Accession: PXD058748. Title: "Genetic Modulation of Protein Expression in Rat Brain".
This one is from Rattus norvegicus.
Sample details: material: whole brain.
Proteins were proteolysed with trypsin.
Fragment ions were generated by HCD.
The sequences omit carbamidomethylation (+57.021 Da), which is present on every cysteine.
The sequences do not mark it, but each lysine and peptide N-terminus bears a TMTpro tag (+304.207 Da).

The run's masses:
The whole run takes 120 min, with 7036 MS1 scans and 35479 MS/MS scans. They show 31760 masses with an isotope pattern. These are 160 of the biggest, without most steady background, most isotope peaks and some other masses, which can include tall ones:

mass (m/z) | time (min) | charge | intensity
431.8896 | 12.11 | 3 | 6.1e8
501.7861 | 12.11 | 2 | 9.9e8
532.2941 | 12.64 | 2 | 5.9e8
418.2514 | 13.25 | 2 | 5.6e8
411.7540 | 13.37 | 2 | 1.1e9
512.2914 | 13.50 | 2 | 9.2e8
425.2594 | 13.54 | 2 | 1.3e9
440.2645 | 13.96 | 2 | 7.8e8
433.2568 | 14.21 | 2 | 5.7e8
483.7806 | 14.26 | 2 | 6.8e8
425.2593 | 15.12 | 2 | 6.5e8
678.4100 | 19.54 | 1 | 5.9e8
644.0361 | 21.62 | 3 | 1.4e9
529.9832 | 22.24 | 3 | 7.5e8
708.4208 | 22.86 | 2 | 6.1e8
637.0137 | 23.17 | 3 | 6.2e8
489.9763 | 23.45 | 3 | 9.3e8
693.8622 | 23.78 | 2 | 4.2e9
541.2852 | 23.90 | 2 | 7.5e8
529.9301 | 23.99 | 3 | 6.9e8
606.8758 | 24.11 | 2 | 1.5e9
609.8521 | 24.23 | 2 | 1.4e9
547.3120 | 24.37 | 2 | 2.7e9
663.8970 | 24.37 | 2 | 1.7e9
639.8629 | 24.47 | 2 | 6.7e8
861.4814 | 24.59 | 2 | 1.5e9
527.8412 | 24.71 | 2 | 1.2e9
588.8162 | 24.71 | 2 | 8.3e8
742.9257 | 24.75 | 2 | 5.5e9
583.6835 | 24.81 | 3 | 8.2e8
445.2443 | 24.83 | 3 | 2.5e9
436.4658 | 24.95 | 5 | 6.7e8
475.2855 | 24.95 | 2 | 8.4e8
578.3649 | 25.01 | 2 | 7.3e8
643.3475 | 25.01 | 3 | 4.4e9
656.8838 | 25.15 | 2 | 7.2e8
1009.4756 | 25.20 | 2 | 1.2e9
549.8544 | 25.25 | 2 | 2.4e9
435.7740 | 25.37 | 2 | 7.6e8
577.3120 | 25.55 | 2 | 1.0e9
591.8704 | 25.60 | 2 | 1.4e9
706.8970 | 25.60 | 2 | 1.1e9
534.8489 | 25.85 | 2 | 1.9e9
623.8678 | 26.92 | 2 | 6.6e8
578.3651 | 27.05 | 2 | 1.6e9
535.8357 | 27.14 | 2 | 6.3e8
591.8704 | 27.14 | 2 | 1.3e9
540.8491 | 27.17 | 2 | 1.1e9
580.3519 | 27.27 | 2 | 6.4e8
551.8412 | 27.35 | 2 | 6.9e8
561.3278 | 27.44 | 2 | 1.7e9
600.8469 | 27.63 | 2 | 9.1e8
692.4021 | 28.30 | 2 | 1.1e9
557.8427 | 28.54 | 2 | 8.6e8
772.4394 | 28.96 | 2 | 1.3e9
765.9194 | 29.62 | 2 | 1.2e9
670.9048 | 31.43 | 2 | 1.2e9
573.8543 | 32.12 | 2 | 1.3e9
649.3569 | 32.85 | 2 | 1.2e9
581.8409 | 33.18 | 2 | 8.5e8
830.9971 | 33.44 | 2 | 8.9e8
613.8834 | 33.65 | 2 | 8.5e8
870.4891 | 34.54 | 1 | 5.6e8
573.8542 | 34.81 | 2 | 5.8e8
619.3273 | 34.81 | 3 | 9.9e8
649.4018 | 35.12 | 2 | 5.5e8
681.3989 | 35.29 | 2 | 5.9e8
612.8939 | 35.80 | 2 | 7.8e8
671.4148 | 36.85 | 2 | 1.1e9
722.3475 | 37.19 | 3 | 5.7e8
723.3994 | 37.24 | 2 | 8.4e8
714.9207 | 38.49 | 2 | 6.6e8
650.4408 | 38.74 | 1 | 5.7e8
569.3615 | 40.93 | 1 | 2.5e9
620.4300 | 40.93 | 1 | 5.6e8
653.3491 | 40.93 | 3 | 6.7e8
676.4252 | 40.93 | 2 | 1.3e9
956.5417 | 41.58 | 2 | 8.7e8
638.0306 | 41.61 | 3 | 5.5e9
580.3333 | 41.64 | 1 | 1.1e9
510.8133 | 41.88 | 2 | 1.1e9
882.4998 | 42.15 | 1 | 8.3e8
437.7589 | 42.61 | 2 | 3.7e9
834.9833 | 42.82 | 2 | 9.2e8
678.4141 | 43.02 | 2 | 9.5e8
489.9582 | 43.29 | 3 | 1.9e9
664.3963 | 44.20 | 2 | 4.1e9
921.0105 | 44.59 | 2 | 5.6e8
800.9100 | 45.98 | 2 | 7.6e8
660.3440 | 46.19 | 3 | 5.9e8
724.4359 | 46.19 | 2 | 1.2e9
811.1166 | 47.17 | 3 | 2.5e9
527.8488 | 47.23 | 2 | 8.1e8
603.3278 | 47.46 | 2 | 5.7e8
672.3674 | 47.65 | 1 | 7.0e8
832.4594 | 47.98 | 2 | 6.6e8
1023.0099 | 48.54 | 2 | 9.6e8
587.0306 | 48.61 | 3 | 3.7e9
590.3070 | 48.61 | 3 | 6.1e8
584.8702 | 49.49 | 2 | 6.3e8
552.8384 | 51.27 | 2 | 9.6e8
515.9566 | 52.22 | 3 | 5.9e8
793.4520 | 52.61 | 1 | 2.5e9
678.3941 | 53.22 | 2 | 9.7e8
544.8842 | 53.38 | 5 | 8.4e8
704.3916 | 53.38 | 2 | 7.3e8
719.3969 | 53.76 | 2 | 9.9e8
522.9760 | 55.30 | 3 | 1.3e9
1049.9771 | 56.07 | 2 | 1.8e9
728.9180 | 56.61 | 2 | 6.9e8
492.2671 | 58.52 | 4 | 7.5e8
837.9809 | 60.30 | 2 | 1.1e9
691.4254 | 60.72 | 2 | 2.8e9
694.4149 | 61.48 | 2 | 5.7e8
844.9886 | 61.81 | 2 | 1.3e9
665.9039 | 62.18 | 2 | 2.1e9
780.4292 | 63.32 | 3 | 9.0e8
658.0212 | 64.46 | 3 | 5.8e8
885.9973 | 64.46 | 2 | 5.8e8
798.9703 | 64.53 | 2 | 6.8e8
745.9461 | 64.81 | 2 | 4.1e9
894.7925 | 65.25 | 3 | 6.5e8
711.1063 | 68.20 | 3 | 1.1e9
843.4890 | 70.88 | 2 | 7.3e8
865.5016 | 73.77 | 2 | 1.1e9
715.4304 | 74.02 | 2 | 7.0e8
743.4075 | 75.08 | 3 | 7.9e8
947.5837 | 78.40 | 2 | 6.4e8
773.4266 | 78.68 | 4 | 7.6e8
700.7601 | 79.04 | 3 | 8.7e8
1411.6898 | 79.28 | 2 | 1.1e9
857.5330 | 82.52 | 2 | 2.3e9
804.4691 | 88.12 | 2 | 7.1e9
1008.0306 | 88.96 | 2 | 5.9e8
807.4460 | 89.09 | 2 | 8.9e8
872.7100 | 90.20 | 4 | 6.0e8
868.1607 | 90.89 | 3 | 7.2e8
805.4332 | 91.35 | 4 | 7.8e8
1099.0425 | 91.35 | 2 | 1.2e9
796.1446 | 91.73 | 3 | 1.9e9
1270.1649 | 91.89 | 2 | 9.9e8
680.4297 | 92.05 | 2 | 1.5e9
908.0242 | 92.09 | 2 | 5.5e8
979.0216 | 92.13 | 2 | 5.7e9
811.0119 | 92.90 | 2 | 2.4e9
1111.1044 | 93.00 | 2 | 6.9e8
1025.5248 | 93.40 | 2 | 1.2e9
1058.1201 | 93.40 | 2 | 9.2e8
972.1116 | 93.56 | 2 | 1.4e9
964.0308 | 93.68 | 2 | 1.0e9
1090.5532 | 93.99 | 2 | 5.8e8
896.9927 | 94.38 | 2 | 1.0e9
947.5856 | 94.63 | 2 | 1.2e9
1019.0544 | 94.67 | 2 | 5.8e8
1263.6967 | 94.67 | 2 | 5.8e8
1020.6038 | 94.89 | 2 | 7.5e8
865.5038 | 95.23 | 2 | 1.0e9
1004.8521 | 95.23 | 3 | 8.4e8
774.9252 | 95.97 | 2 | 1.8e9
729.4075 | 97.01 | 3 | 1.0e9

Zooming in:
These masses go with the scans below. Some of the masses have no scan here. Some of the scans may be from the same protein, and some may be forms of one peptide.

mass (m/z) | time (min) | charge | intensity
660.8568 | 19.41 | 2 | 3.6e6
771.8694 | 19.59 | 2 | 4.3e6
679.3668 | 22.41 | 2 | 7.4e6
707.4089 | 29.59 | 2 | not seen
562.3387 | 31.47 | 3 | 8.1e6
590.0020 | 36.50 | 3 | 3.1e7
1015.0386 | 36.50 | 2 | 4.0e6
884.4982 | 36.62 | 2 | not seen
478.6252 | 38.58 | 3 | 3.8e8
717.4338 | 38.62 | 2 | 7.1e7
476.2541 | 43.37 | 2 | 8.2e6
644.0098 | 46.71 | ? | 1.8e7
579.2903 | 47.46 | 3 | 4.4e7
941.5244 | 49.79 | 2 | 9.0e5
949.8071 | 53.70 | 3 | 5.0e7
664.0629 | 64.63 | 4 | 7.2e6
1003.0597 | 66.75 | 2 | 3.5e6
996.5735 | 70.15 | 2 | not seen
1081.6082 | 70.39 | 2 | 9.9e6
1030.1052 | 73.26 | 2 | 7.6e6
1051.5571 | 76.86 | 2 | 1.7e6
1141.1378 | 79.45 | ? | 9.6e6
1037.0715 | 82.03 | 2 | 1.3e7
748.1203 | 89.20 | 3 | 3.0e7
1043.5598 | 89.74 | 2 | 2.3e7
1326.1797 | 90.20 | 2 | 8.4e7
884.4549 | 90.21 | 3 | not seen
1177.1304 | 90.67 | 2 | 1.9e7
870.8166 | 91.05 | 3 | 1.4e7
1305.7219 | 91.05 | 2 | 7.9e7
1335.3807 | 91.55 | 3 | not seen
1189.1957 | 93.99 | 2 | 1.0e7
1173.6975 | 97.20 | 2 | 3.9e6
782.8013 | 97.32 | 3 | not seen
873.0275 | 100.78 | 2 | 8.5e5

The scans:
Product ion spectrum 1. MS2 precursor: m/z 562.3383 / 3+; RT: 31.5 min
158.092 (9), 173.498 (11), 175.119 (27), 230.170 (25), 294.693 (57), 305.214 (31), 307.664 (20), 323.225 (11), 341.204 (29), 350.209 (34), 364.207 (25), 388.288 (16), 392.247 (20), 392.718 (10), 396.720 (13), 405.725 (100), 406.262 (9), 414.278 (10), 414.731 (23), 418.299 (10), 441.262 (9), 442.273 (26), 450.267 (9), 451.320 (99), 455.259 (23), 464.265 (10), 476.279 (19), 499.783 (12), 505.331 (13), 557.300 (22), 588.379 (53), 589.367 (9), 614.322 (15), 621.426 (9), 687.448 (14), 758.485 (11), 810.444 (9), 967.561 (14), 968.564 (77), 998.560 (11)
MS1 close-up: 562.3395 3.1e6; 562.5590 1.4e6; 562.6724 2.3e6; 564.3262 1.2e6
Possible sequences:
1. HDGITVAVHK, firm
Protein: Ragulator complex protein LAMTOR5 (Lamtor5, D3ZF11)
Identified fragments:
  294.693 y2 2+
  305.214 intact tag
  307.664 b3 2+
  364.207 b4 2+
  405.725 b5-H2O 2+
  414.278 a1
  414.731 b5 2+
  442.273 b1
  451.320 y1
  455.259 b6-H2O 2+
  464.265 b6 2+
  499.783 b7 2+
  557.300 b2
  588.379 y2
  614.322 b3
  687.448 y3
  758.485 y4
  810.444 b5-H2O
  998.560 b7

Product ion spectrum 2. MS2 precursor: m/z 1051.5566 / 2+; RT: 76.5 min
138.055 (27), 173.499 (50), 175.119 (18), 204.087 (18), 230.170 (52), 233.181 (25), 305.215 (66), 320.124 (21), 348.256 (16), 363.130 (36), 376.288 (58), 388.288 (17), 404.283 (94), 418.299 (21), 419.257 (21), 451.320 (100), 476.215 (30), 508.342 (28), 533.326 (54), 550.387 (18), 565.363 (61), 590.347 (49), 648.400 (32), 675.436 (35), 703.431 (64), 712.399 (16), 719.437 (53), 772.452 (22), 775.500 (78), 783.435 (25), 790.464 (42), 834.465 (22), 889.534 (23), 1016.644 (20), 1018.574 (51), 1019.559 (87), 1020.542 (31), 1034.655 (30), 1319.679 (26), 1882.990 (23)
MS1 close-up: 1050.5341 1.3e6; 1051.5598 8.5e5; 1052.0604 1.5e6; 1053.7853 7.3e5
Possible sequences:
1. VEGLSVEWDAM(ox)GGK, firm
Protein: Fibronectin type III and SPRY domain-containing protein 1 (Fsd1, A0A9K3Y875)
Identified fragments:
  305.215 intact tag
  376.288 a1
  404.283 b1
  451.320 y1
  508.342 y2
  533.326 b2
  565.363 y3
  590.347 b3
  648.400 y4-CH4SO
  675.436 a4
  703.431 b4
  712.399 y4
  719.437 y5-CH4SO
  772.452 b5-H2O
  783.435 y5
  790.464 b5
  834.465 y6-CH4SO
  889.534 b6
  1018.574 b7
  1019.559 p-CH4SO 2+
  1020.542 y7-CH4SO
  1319.679 b9

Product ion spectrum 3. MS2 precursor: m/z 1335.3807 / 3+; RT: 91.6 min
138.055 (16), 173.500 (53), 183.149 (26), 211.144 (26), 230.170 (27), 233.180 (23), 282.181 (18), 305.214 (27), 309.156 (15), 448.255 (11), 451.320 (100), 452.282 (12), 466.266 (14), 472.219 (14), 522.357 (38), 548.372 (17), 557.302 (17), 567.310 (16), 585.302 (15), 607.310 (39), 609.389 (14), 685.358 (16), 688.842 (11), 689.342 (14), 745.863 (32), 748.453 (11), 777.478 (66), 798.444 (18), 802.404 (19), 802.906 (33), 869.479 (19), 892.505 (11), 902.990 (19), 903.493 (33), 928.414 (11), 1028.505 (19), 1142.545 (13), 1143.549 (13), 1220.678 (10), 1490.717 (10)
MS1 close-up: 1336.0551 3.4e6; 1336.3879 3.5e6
Possible sequences:
1. HDQIASQEYNIPIATTLPPNYLSIQDPASAK, firm
Protein: Dedicator of cytokinesis 10 (Dock10, A0ABK0KZN9)
Identified fragments:
  183.149 internal-IP-CO
  211.144 internal-IP
  282.181 internal-PIA
  305.214 intact tag
  309.156 internal-PPN
  451.320 y1
  472.219 internal-PPNY
  522.357 y2
  557.302 b2
  585.302 internal-PPNYL
  607.310 b8 2+
  609.389 y3
  685.358 b3
  688.842 b9 2+
  689.342 b9 2+ M+1
  745.863 b10 2+
  777.478 y5
  798.444 b4
  802.404 b11 2+
  802.906 b11 2+ M+1
  869.479 b5
  892.505 y6
  902.990 y14 2+
  903.493 y14 2+ M+1
  1220.678 y9
  1490.717 b10

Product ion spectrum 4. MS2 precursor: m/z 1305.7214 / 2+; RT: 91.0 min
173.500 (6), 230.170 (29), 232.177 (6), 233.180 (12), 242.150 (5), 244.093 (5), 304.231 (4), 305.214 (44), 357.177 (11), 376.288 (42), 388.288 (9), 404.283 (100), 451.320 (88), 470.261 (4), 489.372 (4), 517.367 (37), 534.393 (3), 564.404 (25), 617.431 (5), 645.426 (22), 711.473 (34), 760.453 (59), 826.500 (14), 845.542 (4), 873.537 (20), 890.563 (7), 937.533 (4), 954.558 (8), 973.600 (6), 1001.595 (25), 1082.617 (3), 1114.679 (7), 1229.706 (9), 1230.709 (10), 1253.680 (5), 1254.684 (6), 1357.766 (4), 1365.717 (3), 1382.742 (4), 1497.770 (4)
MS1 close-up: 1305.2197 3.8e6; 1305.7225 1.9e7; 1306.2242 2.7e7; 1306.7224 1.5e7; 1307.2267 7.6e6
Possible sequences:
1. VLQDLQLDQGNQQDFIK, firm
Protein: Leucine zipper transcription factor-like protein 1 (Lztfl1, Q562C6)
Identified fragments:
  242.150 internal-LQ
  244.093 internal-QD
  305.214 intact tag
  357.177 internal-LQD
  376.288 a1
  404.283 b1
  451.320 y1
  470.261 internal-LQDL
  489.372 a2
  517.367 b2
  564.404 y2
  617.431 a3
  645.426 b3
  711.473 y3
  760.453 b4
  826.500 y4
  845.542 a5
  873.537 b5
  937.533 y5-NH3
  954.558 y5
  973.600 a6
  1001.595 b6
  1082.617 y6
  1114.679 b7
  1229.706 b8
  1230.709 b8 M+1
  1253.680 y8
  1254.684 y8 M+1
  1357.766 b9

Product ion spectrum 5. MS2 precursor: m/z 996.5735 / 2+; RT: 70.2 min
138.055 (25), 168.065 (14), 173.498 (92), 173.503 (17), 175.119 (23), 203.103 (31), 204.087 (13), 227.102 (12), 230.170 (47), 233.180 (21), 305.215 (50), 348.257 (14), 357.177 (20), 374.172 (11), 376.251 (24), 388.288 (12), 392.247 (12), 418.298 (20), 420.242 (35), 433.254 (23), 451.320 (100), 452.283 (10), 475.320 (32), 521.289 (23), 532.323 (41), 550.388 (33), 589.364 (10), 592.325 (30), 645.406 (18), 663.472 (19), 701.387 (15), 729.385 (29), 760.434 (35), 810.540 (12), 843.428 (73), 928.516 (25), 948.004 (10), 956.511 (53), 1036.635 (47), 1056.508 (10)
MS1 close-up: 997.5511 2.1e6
Possible sequences:
1. DTAHNLPEFIVK, firm
Protein: Plexin-B2 (Plxnb2, A6K7K6)
Identified fragments:
  227.102 internal-PE
  305.215 intact tag
  374.172 internal-PEF
  392.247 a1
  420.242 b1
  451.320 y1
  521.289 b2
  550.388 y2
  592.325 b3
  663.472 y3
  701.387 a4
  729.385 b4
  810.540 y4
  843.428 b5
  928.516 a6
  956.511 b6
  1036.635 y6

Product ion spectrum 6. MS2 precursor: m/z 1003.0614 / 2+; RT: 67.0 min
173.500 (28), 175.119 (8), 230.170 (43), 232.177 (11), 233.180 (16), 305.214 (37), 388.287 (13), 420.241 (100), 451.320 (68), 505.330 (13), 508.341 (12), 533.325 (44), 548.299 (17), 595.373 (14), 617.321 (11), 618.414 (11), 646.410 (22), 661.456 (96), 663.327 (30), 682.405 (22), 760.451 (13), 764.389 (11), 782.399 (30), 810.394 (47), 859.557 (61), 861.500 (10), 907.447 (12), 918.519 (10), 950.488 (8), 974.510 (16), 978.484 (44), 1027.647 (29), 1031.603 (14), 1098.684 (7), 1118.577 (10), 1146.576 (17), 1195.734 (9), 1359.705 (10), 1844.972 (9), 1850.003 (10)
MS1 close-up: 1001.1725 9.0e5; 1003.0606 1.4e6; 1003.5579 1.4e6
Possible sequences:
1. DLINTGIYESSGK, firm
Protein: E3 ubiquitin-protein ligase HERC2 (Herc2, A0A0G2JUC9)
Identified fragments:
  305.214 intact tag
  420.241 b1
  451.320 y1
  505.330 a2
  508.341 y2
  533.325 b2
  595.373 y3
  618.414 a3
  646.410 b3
  682.405 y4
  760.451 b4
  861.500 b5
  918.519 b6
  974.510 y6
  1031.603 b7
  1359.705 y10

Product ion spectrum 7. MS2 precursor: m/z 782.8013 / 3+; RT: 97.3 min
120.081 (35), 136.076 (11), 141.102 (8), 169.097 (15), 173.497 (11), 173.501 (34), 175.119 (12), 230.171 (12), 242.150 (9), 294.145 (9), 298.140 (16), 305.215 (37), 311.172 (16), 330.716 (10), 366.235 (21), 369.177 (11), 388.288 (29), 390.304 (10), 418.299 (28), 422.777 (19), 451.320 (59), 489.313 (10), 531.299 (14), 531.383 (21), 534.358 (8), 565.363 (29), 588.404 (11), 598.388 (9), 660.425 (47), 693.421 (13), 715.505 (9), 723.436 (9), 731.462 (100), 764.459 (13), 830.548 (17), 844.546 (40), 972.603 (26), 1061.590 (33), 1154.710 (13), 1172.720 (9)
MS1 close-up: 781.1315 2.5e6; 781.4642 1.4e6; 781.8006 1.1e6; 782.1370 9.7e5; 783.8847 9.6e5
Possible sequences:
1. LLEALQLSLPAEAQNK, firm
Protein: Rho GTPase activating protein 6 (Arhgap6, A0A8I6AAE4)
Identified fragments:
  141.102 internal-PA-CO
  169.097 internal-PA
  242.150 internal-LQ
  298.140 internal-PAE
  305.215 intact tag
  369.177 internal-PAEA
  390.304 a1
  418.299 b1
  451.320 y1
  531.299 y7 2+
  531.383 b2
  565.363 y2
  660.425 b3
  693.421 y3
  731.462 b4
  764.459 y4
  844.546 b5
  972.603 b6
  1061.590 y7
  1154.710 b8-H2O
  1172.720 b8

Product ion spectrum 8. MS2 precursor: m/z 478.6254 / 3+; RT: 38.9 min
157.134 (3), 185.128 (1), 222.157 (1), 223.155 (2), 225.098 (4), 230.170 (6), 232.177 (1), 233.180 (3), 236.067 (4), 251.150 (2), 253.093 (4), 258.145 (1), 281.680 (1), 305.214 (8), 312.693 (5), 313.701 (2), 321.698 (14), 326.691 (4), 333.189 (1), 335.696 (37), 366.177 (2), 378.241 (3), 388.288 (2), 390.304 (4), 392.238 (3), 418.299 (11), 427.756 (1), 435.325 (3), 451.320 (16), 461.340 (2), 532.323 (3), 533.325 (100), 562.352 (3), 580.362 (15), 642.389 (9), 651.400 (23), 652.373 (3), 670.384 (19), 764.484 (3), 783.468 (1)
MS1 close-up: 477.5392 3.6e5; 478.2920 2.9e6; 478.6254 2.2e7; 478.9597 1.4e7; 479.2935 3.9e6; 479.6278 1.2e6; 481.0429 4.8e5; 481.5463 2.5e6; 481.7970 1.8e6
Possible sequences:
1. LDHLAEK, firm
Protein: Alpha-actinin-1 (Actn1, Q9Z1P2) (or a close relative)
Identified fragments:
  157.134 internal-LA-CO
  185.128 internal-LA
  223.155 internal-HL-CO
  225.098 internal-DH-CO
  251.150 internal-HL
  253.093 internal-DH
  281.680 y2-H2O 2+
  305.214 intact tag
  326.691 b3-H2O 2+
  335.696 b3 2+
  366.177 internal-DHL
  390.304 a1
  392.238 b4 2+
  418.299 b1
  427.756 b5 2+
  451.320 y1
  533.325 b2
  562.352 y2-H2O
  580.362 y2
  642.389 a3
  651.400 y3
  652.373 b3-H2O
  670.384 b3
  764.484 y4
  783.468 b4

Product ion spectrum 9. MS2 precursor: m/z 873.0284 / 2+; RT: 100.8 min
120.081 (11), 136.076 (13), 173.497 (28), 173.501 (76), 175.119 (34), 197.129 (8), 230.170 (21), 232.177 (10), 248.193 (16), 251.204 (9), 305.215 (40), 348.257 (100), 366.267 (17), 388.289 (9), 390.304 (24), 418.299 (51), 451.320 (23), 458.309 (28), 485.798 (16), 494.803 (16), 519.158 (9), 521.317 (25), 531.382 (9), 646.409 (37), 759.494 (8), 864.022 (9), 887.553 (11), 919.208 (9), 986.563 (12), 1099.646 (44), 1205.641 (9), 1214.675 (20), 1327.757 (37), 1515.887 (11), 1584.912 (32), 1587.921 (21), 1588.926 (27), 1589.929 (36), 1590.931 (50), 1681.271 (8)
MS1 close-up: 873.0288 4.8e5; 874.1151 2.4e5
Possible sequences:
1. ILDLQTAVEALVR, firm
Protein: Signal transducer and activator of transcription (Stat2, Q5XI26)
Identified fragments:
  175.119 y1
  305.215 intact tag
  390.304 a1
  418.299 b1
  458.309 y4
  531.382 b2
  646.409 b3
  759.494 b4
  864.022 p-H2O 2+
  887.553 b5
  986.563 y9
  1099.646 y10
  1214.675 y11
  1327.757 y12

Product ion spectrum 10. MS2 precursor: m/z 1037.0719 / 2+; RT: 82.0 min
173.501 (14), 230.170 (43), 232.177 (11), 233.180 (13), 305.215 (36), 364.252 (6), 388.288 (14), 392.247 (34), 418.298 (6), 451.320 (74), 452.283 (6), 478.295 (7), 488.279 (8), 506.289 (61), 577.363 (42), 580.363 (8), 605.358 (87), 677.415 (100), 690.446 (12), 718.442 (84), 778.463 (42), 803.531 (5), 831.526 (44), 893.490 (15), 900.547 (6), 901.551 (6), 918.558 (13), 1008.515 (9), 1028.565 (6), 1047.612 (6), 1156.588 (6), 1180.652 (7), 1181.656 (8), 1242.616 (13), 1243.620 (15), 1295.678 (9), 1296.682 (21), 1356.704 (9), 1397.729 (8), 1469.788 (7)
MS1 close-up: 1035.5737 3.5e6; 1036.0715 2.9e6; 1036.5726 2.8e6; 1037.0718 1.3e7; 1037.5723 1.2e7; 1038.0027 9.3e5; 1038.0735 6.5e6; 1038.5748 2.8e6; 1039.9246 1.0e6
Possible sequences:
1. SNVLLSFDDTPEK, firm
Protein: Tuberin (Tsc2, P49816)
Identified fragments:
  305.215 intact tag
  364.252 a1
  392.247 b1
  451.320 y1
  478.295 a2
  488.279 b2-H2O
  506.289 b2
  577.363 a3
  580.363 y2
  605.358 b3
  677.415 y3
  690.446 a4
  718.442 b4
  778.463 y4
  803.531 a5
  831.526 b5
  893.490 y5
  900.547 b6-H2O
  901.551 b6-H2O M+1
  918.558 b6
  1008.515 y6
  1028.565 p-NH3 2+
  1047.612 b7-H2O
  1180.652 b8
  1181.656 b8 M+1
  1242.616 y8
  1243.620 y8 M+1
  1295.678 b9

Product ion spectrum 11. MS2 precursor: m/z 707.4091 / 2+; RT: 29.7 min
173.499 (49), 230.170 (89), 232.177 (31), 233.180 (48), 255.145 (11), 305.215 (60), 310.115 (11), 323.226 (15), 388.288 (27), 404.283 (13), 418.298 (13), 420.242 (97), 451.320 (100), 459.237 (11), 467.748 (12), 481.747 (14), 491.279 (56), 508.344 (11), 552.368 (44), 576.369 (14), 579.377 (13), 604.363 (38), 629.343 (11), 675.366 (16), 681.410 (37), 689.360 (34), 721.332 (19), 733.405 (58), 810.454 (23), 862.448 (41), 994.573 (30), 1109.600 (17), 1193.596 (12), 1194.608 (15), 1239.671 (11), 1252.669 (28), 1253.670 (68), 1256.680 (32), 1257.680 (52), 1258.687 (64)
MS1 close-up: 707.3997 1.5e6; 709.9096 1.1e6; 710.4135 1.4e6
Possible sequences:
1. DALEETK, firm
Protein: Dedicator of cytokinesis 10 (Dock10, A0ABK0KZN9)
Identified fragments:
  305.215 intact tag
  420.242 b1
  451.320 y1
  491.279 b2
  552.368 y2
  576.369 a3
  604.363 b3
  681.410 y3
  733.405 b4
  810.454 y4
  862.448 b5
  994.573 y6

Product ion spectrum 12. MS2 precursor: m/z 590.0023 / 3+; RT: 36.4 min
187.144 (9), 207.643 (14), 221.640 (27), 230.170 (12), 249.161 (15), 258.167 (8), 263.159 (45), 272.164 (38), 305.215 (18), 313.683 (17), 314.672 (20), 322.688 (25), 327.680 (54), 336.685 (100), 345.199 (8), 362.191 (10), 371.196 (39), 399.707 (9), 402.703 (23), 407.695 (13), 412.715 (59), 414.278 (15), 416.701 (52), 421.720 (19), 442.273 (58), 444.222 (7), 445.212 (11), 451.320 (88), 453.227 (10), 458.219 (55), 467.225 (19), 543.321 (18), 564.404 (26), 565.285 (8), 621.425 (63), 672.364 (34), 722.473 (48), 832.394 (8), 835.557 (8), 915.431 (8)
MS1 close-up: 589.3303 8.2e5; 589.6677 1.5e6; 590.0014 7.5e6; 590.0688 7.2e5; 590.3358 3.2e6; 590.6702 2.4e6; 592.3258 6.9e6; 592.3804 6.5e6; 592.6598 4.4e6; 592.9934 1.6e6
Possible sequences:
1. HTECTLTGLK, firm
Protein: Fibronectin type III and SPRY domain-containing protein 1 (Fsd1, A0A9K3Y875)
Identified fragments:
  221.640 b1 2+
  263.159 b2-H2O 2+
  272.164 b2 2+
  305.215 intact tag
  327.680 b3-H2O 2+
  336.685 b3 2+
  407.695 b4-H2O 2+
  414.278 a1
  416.701 b4 2+
  442.273 b1
  451.320 y1
  458.219 b5-H2O 2+
  467.225 b5 2+
  543.321 b2
  564.404 y2
  565.285 b7-H2O 2+
  621.425 y3
  672.364 b3
  722.473 y4
  832.394 b4
  835.557 y5
  915.431 b5-H2O

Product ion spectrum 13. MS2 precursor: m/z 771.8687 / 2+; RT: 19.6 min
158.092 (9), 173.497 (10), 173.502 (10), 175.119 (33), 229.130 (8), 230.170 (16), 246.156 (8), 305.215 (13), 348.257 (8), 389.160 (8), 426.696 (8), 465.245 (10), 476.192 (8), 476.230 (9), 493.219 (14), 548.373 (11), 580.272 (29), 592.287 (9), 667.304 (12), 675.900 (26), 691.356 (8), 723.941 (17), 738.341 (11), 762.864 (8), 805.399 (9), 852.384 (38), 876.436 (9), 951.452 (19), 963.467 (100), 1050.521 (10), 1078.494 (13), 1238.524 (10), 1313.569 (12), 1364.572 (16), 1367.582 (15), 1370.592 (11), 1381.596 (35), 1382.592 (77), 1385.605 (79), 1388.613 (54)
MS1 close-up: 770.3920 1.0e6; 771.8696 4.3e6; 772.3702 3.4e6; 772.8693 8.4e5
Possible sequences:
1. CDSANVVSCAR, firm
Protein: Integrin beta (Itgb8, A0ABK0L719)
Identified fragments:
  158.092 y1-NH3
  175.119 y1
  229.130 y2-NH3
  246.156 y2
  305.215 intact tag
  389.160 y3-NH3
  465.245 b1
  476.192 y4-NH3
  493.219 y4
  580.272 b2
  592.287 y5
  667.304 b3
  691.356 y6
  738.341 b4
  762.864 p-H2O 2+
  805.399 y7
  852.384 b5
  876.436 y8
  951.452 b6
  963.467 y9
  1050.521 b7
  1078.494 y10

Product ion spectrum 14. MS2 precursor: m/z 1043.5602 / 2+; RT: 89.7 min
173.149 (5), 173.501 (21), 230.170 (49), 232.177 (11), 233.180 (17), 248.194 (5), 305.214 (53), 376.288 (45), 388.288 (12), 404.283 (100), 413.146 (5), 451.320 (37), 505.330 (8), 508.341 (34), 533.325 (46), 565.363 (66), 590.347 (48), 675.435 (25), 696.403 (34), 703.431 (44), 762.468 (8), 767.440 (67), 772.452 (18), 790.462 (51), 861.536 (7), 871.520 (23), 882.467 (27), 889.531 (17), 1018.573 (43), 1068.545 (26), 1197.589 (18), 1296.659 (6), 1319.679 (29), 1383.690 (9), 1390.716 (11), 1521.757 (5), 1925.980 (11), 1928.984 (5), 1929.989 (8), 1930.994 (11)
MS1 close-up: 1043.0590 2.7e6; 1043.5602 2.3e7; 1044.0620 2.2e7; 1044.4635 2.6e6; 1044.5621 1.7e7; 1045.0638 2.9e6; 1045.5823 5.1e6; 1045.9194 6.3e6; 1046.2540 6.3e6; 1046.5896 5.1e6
Relative to scan 2, this peptide measures about 15.99 Da lighter. Recurring here: that scan's b4, b5, b6, b7, b9, y1, y2 and y3. Moved by the same mass: that scan's y4 to 696.403, y5 to 767.440.
Possible sequences:
1. VEGLSVEWDAMGGK, firm
Protein: Fibronectin type III and SPRY domain-containing protein 1 (Fsd1, A0A9K3Y875)
Identified fragments:
  305.214 intact tag
  376.288 a1
  404.283 b1
  451.320 y1
  505.330 a2
  508.341 y2
  533.325 b2
  565.363 y3
  590.347 b3
  675.435 a4
  696.403 y4
  703.431 b4
  762.468 a5
  767.440 y5
  772.452 b5-H2O
  790.462 b5
  861.536 a6
  871.520 b6-H2O
  882.467 y6
  889.531 b6
  1018.573 b7
  1068.545 y7
  1197.589 y8
  1296.659 y9
  1319.679 b9
  1383.690 y10
  1390.716 b10
  1521.757 b11

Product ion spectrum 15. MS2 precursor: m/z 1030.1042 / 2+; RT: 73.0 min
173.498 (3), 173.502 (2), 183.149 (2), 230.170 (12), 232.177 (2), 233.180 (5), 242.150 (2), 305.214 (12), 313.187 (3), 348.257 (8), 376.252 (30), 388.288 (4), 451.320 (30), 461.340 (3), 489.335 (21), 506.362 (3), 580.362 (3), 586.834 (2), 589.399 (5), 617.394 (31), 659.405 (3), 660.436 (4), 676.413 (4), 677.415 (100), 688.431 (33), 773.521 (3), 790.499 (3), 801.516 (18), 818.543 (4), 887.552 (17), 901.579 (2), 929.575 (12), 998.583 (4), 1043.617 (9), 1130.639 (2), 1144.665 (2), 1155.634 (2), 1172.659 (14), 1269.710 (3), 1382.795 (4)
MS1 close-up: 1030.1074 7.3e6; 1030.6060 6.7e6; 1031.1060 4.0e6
Possible sequences:
1. ALQALQNEPIPEK, firm
Protein: Double-stranded RNA-binding protein Staufen homolog 2 (Stau2, Q68SB1)
Identified fragments:
  242.150 internal-LQ
  305.214 intact tag
  313.187 internal-LQA
  348.257 a1
  376.252 b1
  451.320 y1
  461.340 a2
  489.335 b2
  580.362 y2
  589.399 a3
  617.394 b3
  659.405 y3-H2O
  660.436 a4
  677.415 y3
  688.431 b4
  773.521 a5
  790.499 y4
  801.516 b5
  887.552 y5
  901.579 a6
  929.575 b6
  998.583 y6-H2O
  1043.617 b7
  1130.639 y7
  1144.665 a8
  1155.634 b8-NH3
  1172.659 b8
  1269.710 b9
  1382.795 b10

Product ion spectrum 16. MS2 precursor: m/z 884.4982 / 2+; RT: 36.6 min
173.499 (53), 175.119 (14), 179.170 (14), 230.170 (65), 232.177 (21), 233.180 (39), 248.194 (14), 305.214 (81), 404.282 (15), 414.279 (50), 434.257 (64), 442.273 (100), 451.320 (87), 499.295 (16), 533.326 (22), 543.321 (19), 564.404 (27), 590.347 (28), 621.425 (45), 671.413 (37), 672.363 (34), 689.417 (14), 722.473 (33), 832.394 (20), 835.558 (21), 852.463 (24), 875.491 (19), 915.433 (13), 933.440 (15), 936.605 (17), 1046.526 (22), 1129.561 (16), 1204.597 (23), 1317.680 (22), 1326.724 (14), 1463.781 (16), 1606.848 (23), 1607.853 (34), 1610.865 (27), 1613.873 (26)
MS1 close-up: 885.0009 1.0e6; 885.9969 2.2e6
Same neutral mass as scan 12, in a different charge state and at about the same time. The peaks in common include that scan's b2, b3, b4, y1, y2, y3, y4 and y5.
Possible sequences:
1. HTECTLTGLK, firm
Protein: Fibronectin type III and SPRY domain-containing protein 1 (Fsd1, A0A9K3Y875)
Identified fragments:
  305.214 intact tag
  414.279 a1
  442.273 b1
  451.320 y1
  543.321 b2
  564.404 y2
  621.425 y3
  672.363 b3
  722.473 y4
  832.394 b4
  835.558 y5
  875.491 p-H2O 2+
  915.433 b5-H2O
  933.440 b5
  936.605 y6
  1046.526 b6
  1129.561 b7-H2O
  1204.597 b8
  1317.680 b9
  1326.724 y9

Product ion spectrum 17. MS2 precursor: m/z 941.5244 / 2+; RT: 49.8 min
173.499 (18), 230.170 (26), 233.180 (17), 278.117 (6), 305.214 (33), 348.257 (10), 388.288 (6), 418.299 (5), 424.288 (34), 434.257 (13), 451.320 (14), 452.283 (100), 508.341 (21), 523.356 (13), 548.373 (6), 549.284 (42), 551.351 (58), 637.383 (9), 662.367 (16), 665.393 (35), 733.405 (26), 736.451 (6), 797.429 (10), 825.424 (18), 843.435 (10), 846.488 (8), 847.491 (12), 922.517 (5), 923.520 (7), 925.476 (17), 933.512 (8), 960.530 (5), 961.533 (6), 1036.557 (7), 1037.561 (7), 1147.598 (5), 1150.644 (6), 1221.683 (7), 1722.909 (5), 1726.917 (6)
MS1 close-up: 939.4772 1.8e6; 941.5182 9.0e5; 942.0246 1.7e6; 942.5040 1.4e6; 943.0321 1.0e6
Possible sequences:
1. EDIAINGEVEGK, firm
Protein: Neurofilament medium polypeptide (Nefm, P12839)
Identified fragments:
  305.214 intact tag
  434.257 b1
  451.320 y1
  508.341 y2
  549.284 b2
  637.383 y3
  662.367 b3
  733.405 b4
  736.451 y4
  846.488 b5
  847.491 y5-H2O
  922.517 y6
  960.530 b6
  961.533 b6 M+1
  1036.557 y7
  1037.561 y7 M+1

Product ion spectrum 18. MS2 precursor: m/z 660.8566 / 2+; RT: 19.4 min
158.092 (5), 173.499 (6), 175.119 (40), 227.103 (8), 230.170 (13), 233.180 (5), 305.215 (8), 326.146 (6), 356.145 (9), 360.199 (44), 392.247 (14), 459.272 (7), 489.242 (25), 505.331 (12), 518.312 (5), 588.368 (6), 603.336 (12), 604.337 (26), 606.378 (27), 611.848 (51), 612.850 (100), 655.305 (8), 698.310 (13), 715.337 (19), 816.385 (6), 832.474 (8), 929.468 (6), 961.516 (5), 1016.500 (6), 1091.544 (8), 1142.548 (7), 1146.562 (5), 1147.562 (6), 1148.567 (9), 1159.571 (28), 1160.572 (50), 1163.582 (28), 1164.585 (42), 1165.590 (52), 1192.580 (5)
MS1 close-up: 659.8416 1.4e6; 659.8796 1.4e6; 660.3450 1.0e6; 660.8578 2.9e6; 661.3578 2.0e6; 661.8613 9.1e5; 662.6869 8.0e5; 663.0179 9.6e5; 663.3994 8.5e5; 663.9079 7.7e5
Possible sequences:
1. SLTPEEGQR, firm
Protein: Signal transducer and activator of transcription (Stat2, Q5XI26)
Identified fragments:
  158.092 y1-NH3
  175.119 y1
  305.215 intact tag
  356.145 internal-PEE
  360.199 y3
  392.247 b1
  489.242 y4
  505.331 b2
  588.368 b3-H2O
  606.378 b3
  698.310 y6-NH3
  715.337 y6
  816.385 y7
  832.474 b5
  929.468 y8
  961.516 b6

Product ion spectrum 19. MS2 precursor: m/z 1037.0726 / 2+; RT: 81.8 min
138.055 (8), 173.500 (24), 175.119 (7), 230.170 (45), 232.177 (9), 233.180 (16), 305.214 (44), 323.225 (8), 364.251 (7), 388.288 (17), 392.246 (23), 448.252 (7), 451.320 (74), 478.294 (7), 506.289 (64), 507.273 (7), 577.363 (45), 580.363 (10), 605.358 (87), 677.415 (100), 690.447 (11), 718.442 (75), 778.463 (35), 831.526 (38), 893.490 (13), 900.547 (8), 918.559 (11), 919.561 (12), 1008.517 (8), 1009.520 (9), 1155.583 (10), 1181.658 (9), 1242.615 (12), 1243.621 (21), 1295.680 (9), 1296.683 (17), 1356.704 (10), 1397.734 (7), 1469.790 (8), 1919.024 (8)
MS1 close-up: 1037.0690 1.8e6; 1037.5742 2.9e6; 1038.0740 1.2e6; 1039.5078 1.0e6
Same precursor as scan 10 and at about the same time. Shared peaks include that scan's b9, y1, y2, y3, y4, y5, y6 and y8.
Possible sequences:
1. SNVLLSFDDTPEK, firm
Protein: Tuberin (Tsc2, P49816)
Identified fragments:
  305.214 intact tag
  364.251 a1
  392.246 b1
  451.320 y1
  478.294 a2
  506.289 b2
  577.363 a3
  580.363 y2
  605.358 b3
  677.415 y3
  690.447 a4
  718.442 b4
  778.463 y4
  831.526 b5
  893.490 y5
  900.547 b6-H2O
  918.559 b6
  919.561 b6 M+1
  1008.517 y6
  1009.520 y6 M+1
  1155.583 y7
  1242.615 y8
  1295.680 b9

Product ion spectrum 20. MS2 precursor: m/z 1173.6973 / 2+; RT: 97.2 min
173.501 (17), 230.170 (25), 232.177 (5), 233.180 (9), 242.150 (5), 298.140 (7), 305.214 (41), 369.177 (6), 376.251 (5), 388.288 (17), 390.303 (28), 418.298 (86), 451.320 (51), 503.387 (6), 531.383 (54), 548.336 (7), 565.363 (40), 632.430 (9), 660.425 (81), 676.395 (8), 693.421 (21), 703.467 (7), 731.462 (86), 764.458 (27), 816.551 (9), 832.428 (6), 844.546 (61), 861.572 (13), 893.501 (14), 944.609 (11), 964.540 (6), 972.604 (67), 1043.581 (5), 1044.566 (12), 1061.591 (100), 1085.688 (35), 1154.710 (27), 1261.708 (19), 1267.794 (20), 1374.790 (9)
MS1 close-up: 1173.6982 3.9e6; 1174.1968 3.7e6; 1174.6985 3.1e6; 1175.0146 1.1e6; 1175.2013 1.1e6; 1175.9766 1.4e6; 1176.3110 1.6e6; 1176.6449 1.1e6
Same neutral mass as scan 7, in a different charge state and at about the same time. The peaks in common include scan 7's b4, b5, b6, y1, y2, y3, y4 and y7.
Possible sequences:
1. LLEALQLSLPAEAQNK, firm
Protein: Rho GTPase activating protein 6 (Arhgap6, A0A8I6AAE4)
Identified fragments:
  242.150 internal-LQ
  298.140 internal-PAE
  305.214 intact tag
  369.177 internal-PAEA
  390.303 a1
  418.298 b1
  451.320 y1
  503.387 a2
  531.383 b2
  548.336 y2-NH3
  565.363 y2
  632.430 a3
  660.425 b3
  676.395 y3-NH3
  693.421 y3
  703.467 a4
  731.462 b4
  764.458 y4
  816.551 a5
  844.546 b5
  893.501 y5
  944.609 a6
  964.540 y6
  972.604 b6
  1043.581 y7-H2O
  1044.566 y7-NH3
  1061.591 y7
  1085.688 b7
  1154.710 b8-H2O
  1261.708 y9
  1267.794 b9-H2O
  1374.790 y10

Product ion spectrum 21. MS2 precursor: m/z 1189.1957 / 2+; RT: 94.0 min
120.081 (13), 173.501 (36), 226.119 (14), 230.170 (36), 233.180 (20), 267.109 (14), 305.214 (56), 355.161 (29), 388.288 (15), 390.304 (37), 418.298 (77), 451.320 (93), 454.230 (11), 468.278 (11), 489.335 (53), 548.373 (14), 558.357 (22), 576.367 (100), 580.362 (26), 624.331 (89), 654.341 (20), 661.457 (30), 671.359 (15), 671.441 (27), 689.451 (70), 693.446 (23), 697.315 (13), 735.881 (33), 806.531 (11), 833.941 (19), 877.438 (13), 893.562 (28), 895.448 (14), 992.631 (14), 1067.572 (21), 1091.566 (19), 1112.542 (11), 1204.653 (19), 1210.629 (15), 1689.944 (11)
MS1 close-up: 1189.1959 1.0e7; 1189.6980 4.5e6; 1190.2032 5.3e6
Possible sequences:
1. IASLPQEVQDVSLLEK, firm
Protein: Regulation of nuclear pre-mRNA domain-containing protein (Rprd1b, B5DEK0)
Identified fragments:
  226.119 internal-PQ
  305.214 intact tag
  355.161 internal-PQE
  390.304 a1
  418.298 b1
  451.320 y1
  454.230 internal-PQEV
  489.335 b2
  548.373 a3
  558.357 b3-H2O
  576.367 b3
  580.362 y2
  661.457 a4
  671.441 b4-H2O
  689.451 b4
  693.446 y3
  697.315 internal-PQEVQD
  806.531 y4
  893.562 y5
  992.631 y6

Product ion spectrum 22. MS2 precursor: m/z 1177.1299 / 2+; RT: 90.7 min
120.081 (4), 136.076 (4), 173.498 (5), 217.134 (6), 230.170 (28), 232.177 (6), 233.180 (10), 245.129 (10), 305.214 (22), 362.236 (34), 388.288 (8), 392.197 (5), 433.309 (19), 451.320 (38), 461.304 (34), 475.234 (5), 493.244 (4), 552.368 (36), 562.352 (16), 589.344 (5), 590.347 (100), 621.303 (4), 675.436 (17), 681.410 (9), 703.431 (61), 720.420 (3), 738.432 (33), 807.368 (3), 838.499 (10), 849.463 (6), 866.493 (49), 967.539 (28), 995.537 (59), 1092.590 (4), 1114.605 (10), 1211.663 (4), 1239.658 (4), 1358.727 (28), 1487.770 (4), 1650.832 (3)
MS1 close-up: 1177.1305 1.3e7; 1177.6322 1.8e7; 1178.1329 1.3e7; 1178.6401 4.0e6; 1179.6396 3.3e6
Possible sequences:
1. GVEIYEPFFTQGETK, firm
Protein: MAM domain-containing glycosylphosphatidylinositol anchor protein 2 (Mdga2, P60756)
Identified fragments:
  120.081 F immonium
  136.076 Y immonium
  217.134 internal-PF-CO
  245.129 internal-PF
  305.214 intact tag
  362.236 b1
  392.197 internal-PFF
  433.309 a2
  451.320 y1
  461.304 b2
  493.244 internal-PFFT
  552.368 y2
  562.352 a3
  590.347 b3
  621.303 internal-PFFTQ
  675.436 a4
  681.410 y3
  703.431 b4
  720.420 y4-H2O
  738.432 y4
  838.499 a5
  849.463 y5-NH3
  866.493 b5
  967.539 y6
  995.537 b6
  1092.590 b7
  1114.605 y7
  1211.663 a8
  1239.658 b8
  1358.727 y9
  1487.770 b10
  1650.832 y11

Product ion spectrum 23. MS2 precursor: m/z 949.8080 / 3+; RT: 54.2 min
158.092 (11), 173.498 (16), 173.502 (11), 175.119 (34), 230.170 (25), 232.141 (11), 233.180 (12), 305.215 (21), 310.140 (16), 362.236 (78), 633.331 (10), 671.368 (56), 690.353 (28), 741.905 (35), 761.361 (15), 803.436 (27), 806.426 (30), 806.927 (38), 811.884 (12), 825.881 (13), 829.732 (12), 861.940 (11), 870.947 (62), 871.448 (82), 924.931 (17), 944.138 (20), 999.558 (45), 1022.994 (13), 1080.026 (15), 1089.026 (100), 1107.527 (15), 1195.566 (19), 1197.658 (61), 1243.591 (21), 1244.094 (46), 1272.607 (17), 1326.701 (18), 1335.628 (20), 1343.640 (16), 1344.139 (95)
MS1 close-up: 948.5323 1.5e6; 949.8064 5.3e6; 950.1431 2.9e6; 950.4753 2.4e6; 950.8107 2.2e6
Possible sequences:
1. GPPDFSSDEEREPTPVLGSGASVGR, firm
Protein: Lamina-associated polypeptide 2, isoform beta (Tmpo, Q62733)
Identified fragments:
  158.092 y1-NH3
  175.119 y1
  232.141 y2
  305.215 intact tag
  310.140 internal-PPD
  362.236 b1
  633.331 y7
  671.368 b4
  690.353 y8
  741.905 y15 2+
  761.361 b11 2+
  803.436 y9
  806.426 y16 2+
  806.927 y16 2+ M+1
  825.881 b12 2+
  861.940 y17-H2O 2+
  870.947 y17 2+
  871.448 y17 2+ M+1
  924.931 b14 2+
  944.138 p-NH3 3+
  999.558 y11
  1022.994 b16 2+
  1080.026 y21-H2O 2+
  1089.026 y21 2+
  1107.527 b8
  1197.658 y13
  1243.591 y24 2+
  1244.094 y24 2+ M+1
  1326.701 y14

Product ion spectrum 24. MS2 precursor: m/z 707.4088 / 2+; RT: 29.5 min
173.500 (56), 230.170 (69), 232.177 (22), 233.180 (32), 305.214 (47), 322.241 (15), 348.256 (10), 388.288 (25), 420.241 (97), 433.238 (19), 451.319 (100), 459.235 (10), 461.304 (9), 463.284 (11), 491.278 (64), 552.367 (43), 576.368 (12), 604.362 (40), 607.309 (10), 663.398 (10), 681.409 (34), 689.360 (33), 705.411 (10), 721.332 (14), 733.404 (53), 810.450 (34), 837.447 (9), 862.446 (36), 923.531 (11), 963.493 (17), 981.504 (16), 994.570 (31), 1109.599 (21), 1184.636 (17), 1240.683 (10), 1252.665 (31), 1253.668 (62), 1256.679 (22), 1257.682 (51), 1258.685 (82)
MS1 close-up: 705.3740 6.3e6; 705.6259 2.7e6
Same precursor as scan 11 and at about the same time. Shared peaks include scan 11's b3, b4, b5, y1, y2, y3, y4 and y6.
Possible sequences:
1. DALEETK, firm
Protein: Dedicator of cytokinesis 10 (Dock10, A0ABK0KZN9)
Identified fragments:
  305.214 intact tag
  420.241 b1
  451.319 y1
  463.284 a2
  491.278 b2
  552.367 y2
  576.368 a3
  604.362 b3
  663.398 y3-H2O
  681.409 y3
  705.411 a4
  733.404 b4
  810.450 y4
  862.446 b5
  923.531 y5
  963.493 b6
  994.570 y6

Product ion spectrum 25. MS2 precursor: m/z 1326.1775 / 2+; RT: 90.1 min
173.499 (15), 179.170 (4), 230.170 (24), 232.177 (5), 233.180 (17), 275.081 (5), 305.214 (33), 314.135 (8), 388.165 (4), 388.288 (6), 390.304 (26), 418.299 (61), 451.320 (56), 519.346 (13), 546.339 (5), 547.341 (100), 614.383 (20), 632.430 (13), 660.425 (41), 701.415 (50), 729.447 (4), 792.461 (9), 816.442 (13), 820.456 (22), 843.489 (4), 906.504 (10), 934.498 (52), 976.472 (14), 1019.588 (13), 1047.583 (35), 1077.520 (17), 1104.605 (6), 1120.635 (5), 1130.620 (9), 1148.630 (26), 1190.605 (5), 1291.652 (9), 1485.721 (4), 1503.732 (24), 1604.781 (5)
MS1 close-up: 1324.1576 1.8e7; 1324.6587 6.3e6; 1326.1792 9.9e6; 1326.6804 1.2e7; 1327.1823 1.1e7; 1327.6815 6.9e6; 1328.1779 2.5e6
Possible sequences:
1. LEICNLTPDTLTCDSYK, firm
Protein: Calpain-2 catalytic subunit (Capn2, Q07009)
Identified fragments:
  275.081 internal-CN
  305.214 intact tag
  314.135 internal-TPD
  388.165 internal-ICN
  390.304 a1
  418.299 b1
  451.320 y1
  519.346 a2
  547.341 b2
  614.383 y2
  632.430 a3
  660.425 b3
  701.415 y3
  792.461 a4
  816.442 y4
  820.456 b4
  906.504 a5
  934.498 b5
  976.472 y5
  1019.588 a6
  1047.583 b6
  1077.520 y6
  1120.635 a7
  1130.620 b7-H2O
  1148.630 b7
  1190.605 y7
  1291.652 y8
  1485.721 y10-H2O
  1503.732 y10
  1604.781 y11

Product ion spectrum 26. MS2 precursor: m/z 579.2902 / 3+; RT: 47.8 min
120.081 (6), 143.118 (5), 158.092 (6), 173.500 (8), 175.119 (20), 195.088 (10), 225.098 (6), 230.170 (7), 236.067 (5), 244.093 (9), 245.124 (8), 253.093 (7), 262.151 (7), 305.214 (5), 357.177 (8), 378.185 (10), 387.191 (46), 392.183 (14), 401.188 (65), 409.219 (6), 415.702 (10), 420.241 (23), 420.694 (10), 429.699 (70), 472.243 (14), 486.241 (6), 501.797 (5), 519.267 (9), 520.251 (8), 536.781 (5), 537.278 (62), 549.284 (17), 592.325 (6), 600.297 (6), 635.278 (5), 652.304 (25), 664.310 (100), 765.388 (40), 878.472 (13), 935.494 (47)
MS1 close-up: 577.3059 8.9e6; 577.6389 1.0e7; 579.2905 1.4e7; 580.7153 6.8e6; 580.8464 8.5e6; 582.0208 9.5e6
Possible sequences:
1. DEDHGILDQFSR, firm
Protein: Paralemmin A kinase anchor protein (Pakap, A0A8I6A5A3)
Identified fragments:
  120.081 F immonium
  158.092 y1-NH3
  175.119 y1
  195.088 internal-HG
  225.098 internal-DH-CO
  244.093 internal-DQ
  245.124 y2-NH3
  253.093 internal-DH
  262.151 y2
  305.214 intact tag
  357.177 internal-LDQ
  392.183 b4-H2O 2+
  401.188 b4 2+
  409.219 y3
  420.241 b1
  420.694 b5-H2O 2+
  429.699 b5 2+
  486.241 b6 2+
  519.267 y4-H2O
  520.251 y4-NH3
  536.781 y9 2+
  537.278 y4
  549.284 b2
  600.297 b8 2+
  635.278 y5-NH3
  652.304 y5
  664.310 b3
  765.388 y6
  878.472 y7
  935.494 y8

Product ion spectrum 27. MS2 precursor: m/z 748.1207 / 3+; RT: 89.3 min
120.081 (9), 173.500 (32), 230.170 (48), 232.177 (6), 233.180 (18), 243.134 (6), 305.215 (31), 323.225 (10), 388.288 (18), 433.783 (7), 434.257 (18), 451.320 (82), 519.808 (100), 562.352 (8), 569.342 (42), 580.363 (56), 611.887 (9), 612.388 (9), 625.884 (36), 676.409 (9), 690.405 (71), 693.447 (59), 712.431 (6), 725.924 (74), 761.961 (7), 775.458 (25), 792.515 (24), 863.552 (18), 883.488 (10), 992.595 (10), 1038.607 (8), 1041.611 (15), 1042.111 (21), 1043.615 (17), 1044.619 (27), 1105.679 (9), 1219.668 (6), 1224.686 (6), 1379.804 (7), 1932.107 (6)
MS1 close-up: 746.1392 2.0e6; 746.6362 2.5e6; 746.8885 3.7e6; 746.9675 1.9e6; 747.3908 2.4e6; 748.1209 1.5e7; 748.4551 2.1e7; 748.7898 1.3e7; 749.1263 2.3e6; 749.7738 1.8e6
Possible sequences:
1. EKGDVLEAVLEK, firm
Protein: Reticulon-3 (Rtn3, Q6RJR6)
Identified fragments:
  243.134 internal-LE
  305.215 intact tag
  433.783 b2 2+
  434.257 b1
  451.320 y1
  519.808 b4 2+
  562.352 y2-H2O
  569.342 b5 2+
  580.363 y2
  625.884 b6 2+
  690.405 b7 2+
  693.447 y3
  725.924 b8 2+
  775.458 b9 2+
  792.515 y4
  863.552 y5
  992.595 y6
  1038.607 b4
  1105.679 y7
  1379.804 b7

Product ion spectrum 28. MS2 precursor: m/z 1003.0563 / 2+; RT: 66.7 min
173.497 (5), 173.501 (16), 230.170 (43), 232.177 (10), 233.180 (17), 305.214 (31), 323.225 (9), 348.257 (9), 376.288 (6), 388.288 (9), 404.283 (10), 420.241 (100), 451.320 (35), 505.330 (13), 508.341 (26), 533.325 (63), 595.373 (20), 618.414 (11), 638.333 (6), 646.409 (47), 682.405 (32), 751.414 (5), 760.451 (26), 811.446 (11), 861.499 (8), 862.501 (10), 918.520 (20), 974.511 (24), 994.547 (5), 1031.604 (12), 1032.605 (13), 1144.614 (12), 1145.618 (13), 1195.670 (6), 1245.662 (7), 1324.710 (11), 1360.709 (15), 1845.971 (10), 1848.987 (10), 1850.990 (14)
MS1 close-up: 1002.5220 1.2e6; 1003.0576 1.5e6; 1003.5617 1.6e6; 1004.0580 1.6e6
The same precursor as scan 6 and at about the same time. Recurring here: scan 6's b5, b6, b7, y1, y2, y3, y4 and y6.
Possible sequences:
1. DLINTGIYESSGK, firm
Protein: E3 ubiquitin-protein ligase HERC2 (Herc2, A0A0G2JUC9)
Identified fragments:
  305.214 intact tag
  420.241 b1
  451.320 y1
  505.330 a2
  508.341 y2
  533.325 b2
  595.373 y3
  618.414 a3
  646.409 b3
  682.405 y4
  760.451 b4
  811.446 y5
  861.499 b5
  918.520 b6
  974.511 y6
  994.547 p-NH3 2+
  1031.604 b7
  1032.605 b7 M+1
  1144.614 y8
  1145.618 y8 M+1
  1245.662 y9

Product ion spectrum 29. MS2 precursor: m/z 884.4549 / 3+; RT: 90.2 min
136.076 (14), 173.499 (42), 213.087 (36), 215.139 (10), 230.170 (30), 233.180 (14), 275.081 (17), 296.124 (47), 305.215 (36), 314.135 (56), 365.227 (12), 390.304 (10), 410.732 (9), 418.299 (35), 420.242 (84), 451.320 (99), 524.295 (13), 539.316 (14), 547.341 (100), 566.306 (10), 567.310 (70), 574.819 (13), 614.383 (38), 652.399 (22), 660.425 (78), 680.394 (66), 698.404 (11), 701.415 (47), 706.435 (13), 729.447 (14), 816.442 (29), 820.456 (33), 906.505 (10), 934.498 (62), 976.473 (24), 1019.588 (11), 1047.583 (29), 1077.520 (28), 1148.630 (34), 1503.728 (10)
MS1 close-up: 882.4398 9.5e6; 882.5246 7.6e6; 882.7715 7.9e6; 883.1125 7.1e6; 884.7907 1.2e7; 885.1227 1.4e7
The same neutral mass as scan 25, in a different charge state and at about the same time. Recurring here: that scan's b7, y1, y2, y3, y4, y5, y6 and y10.
Possible sequences:
1. LEICNLTPDTLTCDSYK, firm
Protein: Calpain-2 catalytic subunit (Capn2, Q07009)
Identified fragments:
  136.076 Y immonium
  213.087 internal-PD
  215.139 internal-LT
  275.081 internal-CN
  296.124 internal-TPD-H2O
  305.215 intact tag
  314.135 internal-TPD
  390.304 a1
  418.299 b1
  451.320 y1
  547.341 b2
  614.383 y2
  660.425 b3
  701.415 y3
  816.442 y4
  820.456 b4
  906.505 a5
  934.498 b5
  976.473 y5
  1019.588 a6
  1047.583 b6
  1077.520 y6
  1148.630 b7
  1503.728 y10

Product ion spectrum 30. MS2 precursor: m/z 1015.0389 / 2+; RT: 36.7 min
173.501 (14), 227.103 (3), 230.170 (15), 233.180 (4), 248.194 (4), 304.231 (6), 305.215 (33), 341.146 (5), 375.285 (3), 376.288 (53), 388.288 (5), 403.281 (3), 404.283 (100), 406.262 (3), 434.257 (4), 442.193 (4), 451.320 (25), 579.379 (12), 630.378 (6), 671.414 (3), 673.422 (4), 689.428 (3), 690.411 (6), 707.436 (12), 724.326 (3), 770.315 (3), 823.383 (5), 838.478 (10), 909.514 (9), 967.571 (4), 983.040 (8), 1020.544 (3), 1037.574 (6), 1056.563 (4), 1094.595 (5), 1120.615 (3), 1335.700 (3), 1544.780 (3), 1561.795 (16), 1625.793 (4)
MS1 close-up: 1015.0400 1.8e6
Possible sequences:
1. VPENTM(ox)QAMQQK, firm
Protein: Alpha-actinin-1 (Actn1, Q9Z1P2)
Identified fragments:
  227.103 internal-PE
  305.215 intact tag
  341.146 internal-PEN
  376.288 a1
  404.283 b1
  442.193 internal-PENT
  451.320 y1
  579.379 y2
  630.378 b3
  689.428 y3-H2O
  690.411 y3-NH3
  707.436 y3
  838.478 y4
  909.514 y5
  983.040 p-CH4SO 2+
  1020.544 y6-NH3
  1037.574 y6
  1056.563 b7-CH4SO
  1120.615 y7-CH4SO
  1335.700 y9-CH4SO
  1561.795 y11-CH4SO
  1625.793 y11

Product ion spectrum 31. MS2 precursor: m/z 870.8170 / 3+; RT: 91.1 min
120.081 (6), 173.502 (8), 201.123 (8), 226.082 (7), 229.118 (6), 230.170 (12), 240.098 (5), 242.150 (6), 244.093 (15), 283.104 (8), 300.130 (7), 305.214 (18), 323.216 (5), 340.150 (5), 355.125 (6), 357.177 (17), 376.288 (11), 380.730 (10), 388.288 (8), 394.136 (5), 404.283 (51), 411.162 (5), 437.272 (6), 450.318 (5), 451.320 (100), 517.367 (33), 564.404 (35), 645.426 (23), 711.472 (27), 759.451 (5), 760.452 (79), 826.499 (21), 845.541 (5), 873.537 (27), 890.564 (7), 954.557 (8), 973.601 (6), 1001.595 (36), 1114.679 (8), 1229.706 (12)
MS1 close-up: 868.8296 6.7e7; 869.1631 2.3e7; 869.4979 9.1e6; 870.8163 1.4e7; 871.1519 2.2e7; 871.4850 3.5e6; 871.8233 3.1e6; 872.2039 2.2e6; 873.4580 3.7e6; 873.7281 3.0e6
Same neutral mass as scan 4, in a different charge state and at about the same time. Recurring here: scan 4's b6, b7, b8, y1, y2, y3, y4 and y5.
Possible sequences:
1. VLQDLQLDQGNQQDFIK, firm
Protein: Leucine zipper transcription factor-like protein 1 (Lztfl1, Q562C6)
Identified fragments:
  120.081 F immonium
  201.123 internal-DL-CO
  229.118 internal-DL
  242.150 internal-LQ
  244.093 internal-QD
  300.130 internal-QGN
  305.214 intact tag
  357.177 internal-LQD
  376.288 a1
  404.283 b1
  451.320 y1
  517.367 b2
  564.404 y2
  645.426 b3
  711.472 y3
  760.452 b4
  826.499 y4
  845.541 a5
  873.537 b5
  954.557 y5
  973.601 a6
  1001.595 b6
  1114.679 b7
  1229.706 b8

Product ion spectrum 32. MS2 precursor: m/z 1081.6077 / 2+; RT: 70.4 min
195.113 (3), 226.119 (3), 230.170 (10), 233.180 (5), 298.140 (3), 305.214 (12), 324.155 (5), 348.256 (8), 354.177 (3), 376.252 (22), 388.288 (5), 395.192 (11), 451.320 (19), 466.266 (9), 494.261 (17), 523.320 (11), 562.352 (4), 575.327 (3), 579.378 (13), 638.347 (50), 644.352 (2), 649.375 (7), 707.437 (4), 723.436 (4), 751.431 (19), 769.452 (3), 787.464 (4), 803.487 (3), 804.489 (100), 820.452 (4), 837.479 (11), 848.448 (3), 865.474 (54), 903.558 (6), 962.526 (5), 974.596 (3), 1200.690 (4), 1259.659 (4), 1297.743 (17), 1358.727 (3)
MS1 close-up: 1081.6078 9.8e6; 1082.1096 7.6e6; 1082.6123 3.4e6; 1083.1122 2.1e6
Possible sequences:
1. AFDLNPPEAVPQQK, firm
Protein: Phosphoglucomutase 2 (Pgm2, F7FLB2)
Identified fragments:
  195.113 internal-PP
  226.119 internal-PQ
  298.140 internal-PEA
  305.214 intact tag
  324.155 internal-PPE
  348.256 a1
  354.177 internal-PQQ
  376.252 b1
  395.192 internal-PPEA
  451.320 y1
  494.261 internal-PPEAV
  523.320 b2
  562.352 y2-NH3
  579.378 y2
  638.347 b3
  649.375 y9 2+
  707.437 y3
  723.436 a4
  751.431 b4
  787.464 y4-NH3
  804.489 y4
  820.452 y12 2+
  837.479 a5
  848.448 b5-NH3
  865.474 b5
  903.558 y5
  962.526 b6
  974.596 y6
  1200.690 y8
  1259.659 b9
  1297.743 y9
  1358.727 b10

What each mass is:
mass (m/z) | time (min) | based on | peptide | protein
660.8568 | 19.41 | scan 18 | SLTPEEGQR | Stat2
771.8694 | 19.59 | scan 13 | CDSANVVSCAR | Itgb8
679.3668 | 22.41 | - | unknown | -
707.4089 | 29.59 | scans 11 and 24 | DALEETK | Dock10
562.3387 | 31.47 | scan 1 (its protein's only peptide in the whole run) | HDGITVAVHK | Lamtor5 (rests on one peptide)
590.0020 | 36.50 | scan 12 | HTECTLTGLK | Fsd1
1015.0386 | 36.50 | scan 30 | VPENTM(ox)QAMQQK | Actn1
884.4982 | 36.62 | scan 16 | HTECTLTGLK | Fsd1
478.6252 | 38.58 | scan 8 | LDHLAEK | Actn1 (or a close relative)
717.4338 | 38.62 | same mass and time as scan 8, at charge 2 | LDHLAEK | Actn1 (or a close relative)
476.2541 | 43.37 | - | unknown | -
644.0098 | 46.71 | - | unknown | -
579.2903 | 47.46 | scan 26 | DEDHGILDQFSR | Pakap
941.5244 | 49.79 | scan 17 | EDIAINGEVEGK | Nefm
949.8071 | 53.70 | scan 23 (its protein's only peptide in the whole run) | GPPDFSSDEEREPTPVLGSGASVGR | Tmpo (rests on one peptide)
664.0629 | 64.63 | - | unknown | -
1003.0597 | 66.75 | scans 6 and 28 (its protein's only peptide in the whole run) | DLINTGIYESSGK | Herc2 (rests on one peptide)
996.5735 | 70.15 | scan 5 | DTAHNLPEFIVK | Plxnb2
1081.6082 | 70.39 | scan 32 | AFDLNPPEAVPQQK | Pgm2
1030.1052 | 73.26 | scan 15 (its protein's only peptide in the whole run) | ALQALQNEPIPEK | Stau2 (rests on one peptide)
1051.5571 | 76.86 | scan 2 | VEGLSVEWDAM(ox)GGK | Fsd1
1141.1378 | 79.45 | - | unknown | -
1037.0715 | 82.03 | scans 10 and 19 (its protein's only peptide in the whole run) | SNVLLSFDDTPEK | Tsc2 (rests on one peptide)
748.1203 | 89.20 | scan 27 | EKGDVLEAVLEK | Rtn3
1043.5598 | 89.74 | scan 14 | VEGLSVEWDAMGGK | Fsd1
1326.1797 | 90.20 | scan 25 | LEICNLTPDTLTCDSYK | Capn2
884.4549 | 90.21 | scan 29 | LEICNLTPDTLTCDSYK | Capn2
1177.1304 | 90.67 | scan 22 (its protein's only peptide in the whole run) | GVEIYEPFFTQGETK | Mdga2 (rests on one peptide)
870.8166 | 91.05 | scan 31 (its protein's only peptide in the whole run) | VLQDLQLDQGNQQDFIK | Lztfl1 (rests on one peptide)
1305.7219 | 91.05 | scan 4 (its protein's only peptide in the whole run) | VLQDLQLDQGNQQDFIK | Lztfl1 (rests on one peptide)
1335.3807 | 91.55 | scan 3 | HDQIASQEYNIPIATTLPPNYLSIQDPASAK | Dock10
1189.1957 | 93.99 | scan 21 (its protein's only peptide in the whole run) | IASLPQEVQDVSLLEK | Rprd1b (rests on one peptide)
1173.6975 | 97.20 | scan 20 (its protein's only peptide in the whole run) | LLEALQLSLPAEAQNK | Arhgap6 (rests on one peptide)
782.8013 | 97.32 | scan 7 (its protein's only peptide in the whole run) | LLEALQLSLPAEAQNK | Arhgap6 (rests on one peptide)
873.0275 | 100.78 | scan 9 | ILDLQTAVEALVR | Stat2

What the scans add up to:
- Scans 2, 12, 14 and 16: 2 peptides of Fibronectin type III and SPRY domain-containing protein 1 (Fsd1, A0A9K3Y875). These scans cover residues 227-236 and 283-296 of its 496 residues.
- Scans 3, 11 and 24: 2 peptides of Dedicator of cytokinesis 10 (Dock10, A0ABK0KZN9). These scans cover residues 810-840 and 1057-1063 of its 2209 residues.
- Scans 8 and 30: 2 peptides of Alpha-actinin-1 (Actn1, Q9Z1P2). These scans cover residues 301-312 and 392-398 of its 892 residues. 1 of the peptides could also come from a close relative.
- Scans 9 and 18: 2 peptides of Signal transducer and activator of transcription (Stat2, Q5XI26). These scans cover residues 149-161 and 385-393 of its 842 residues.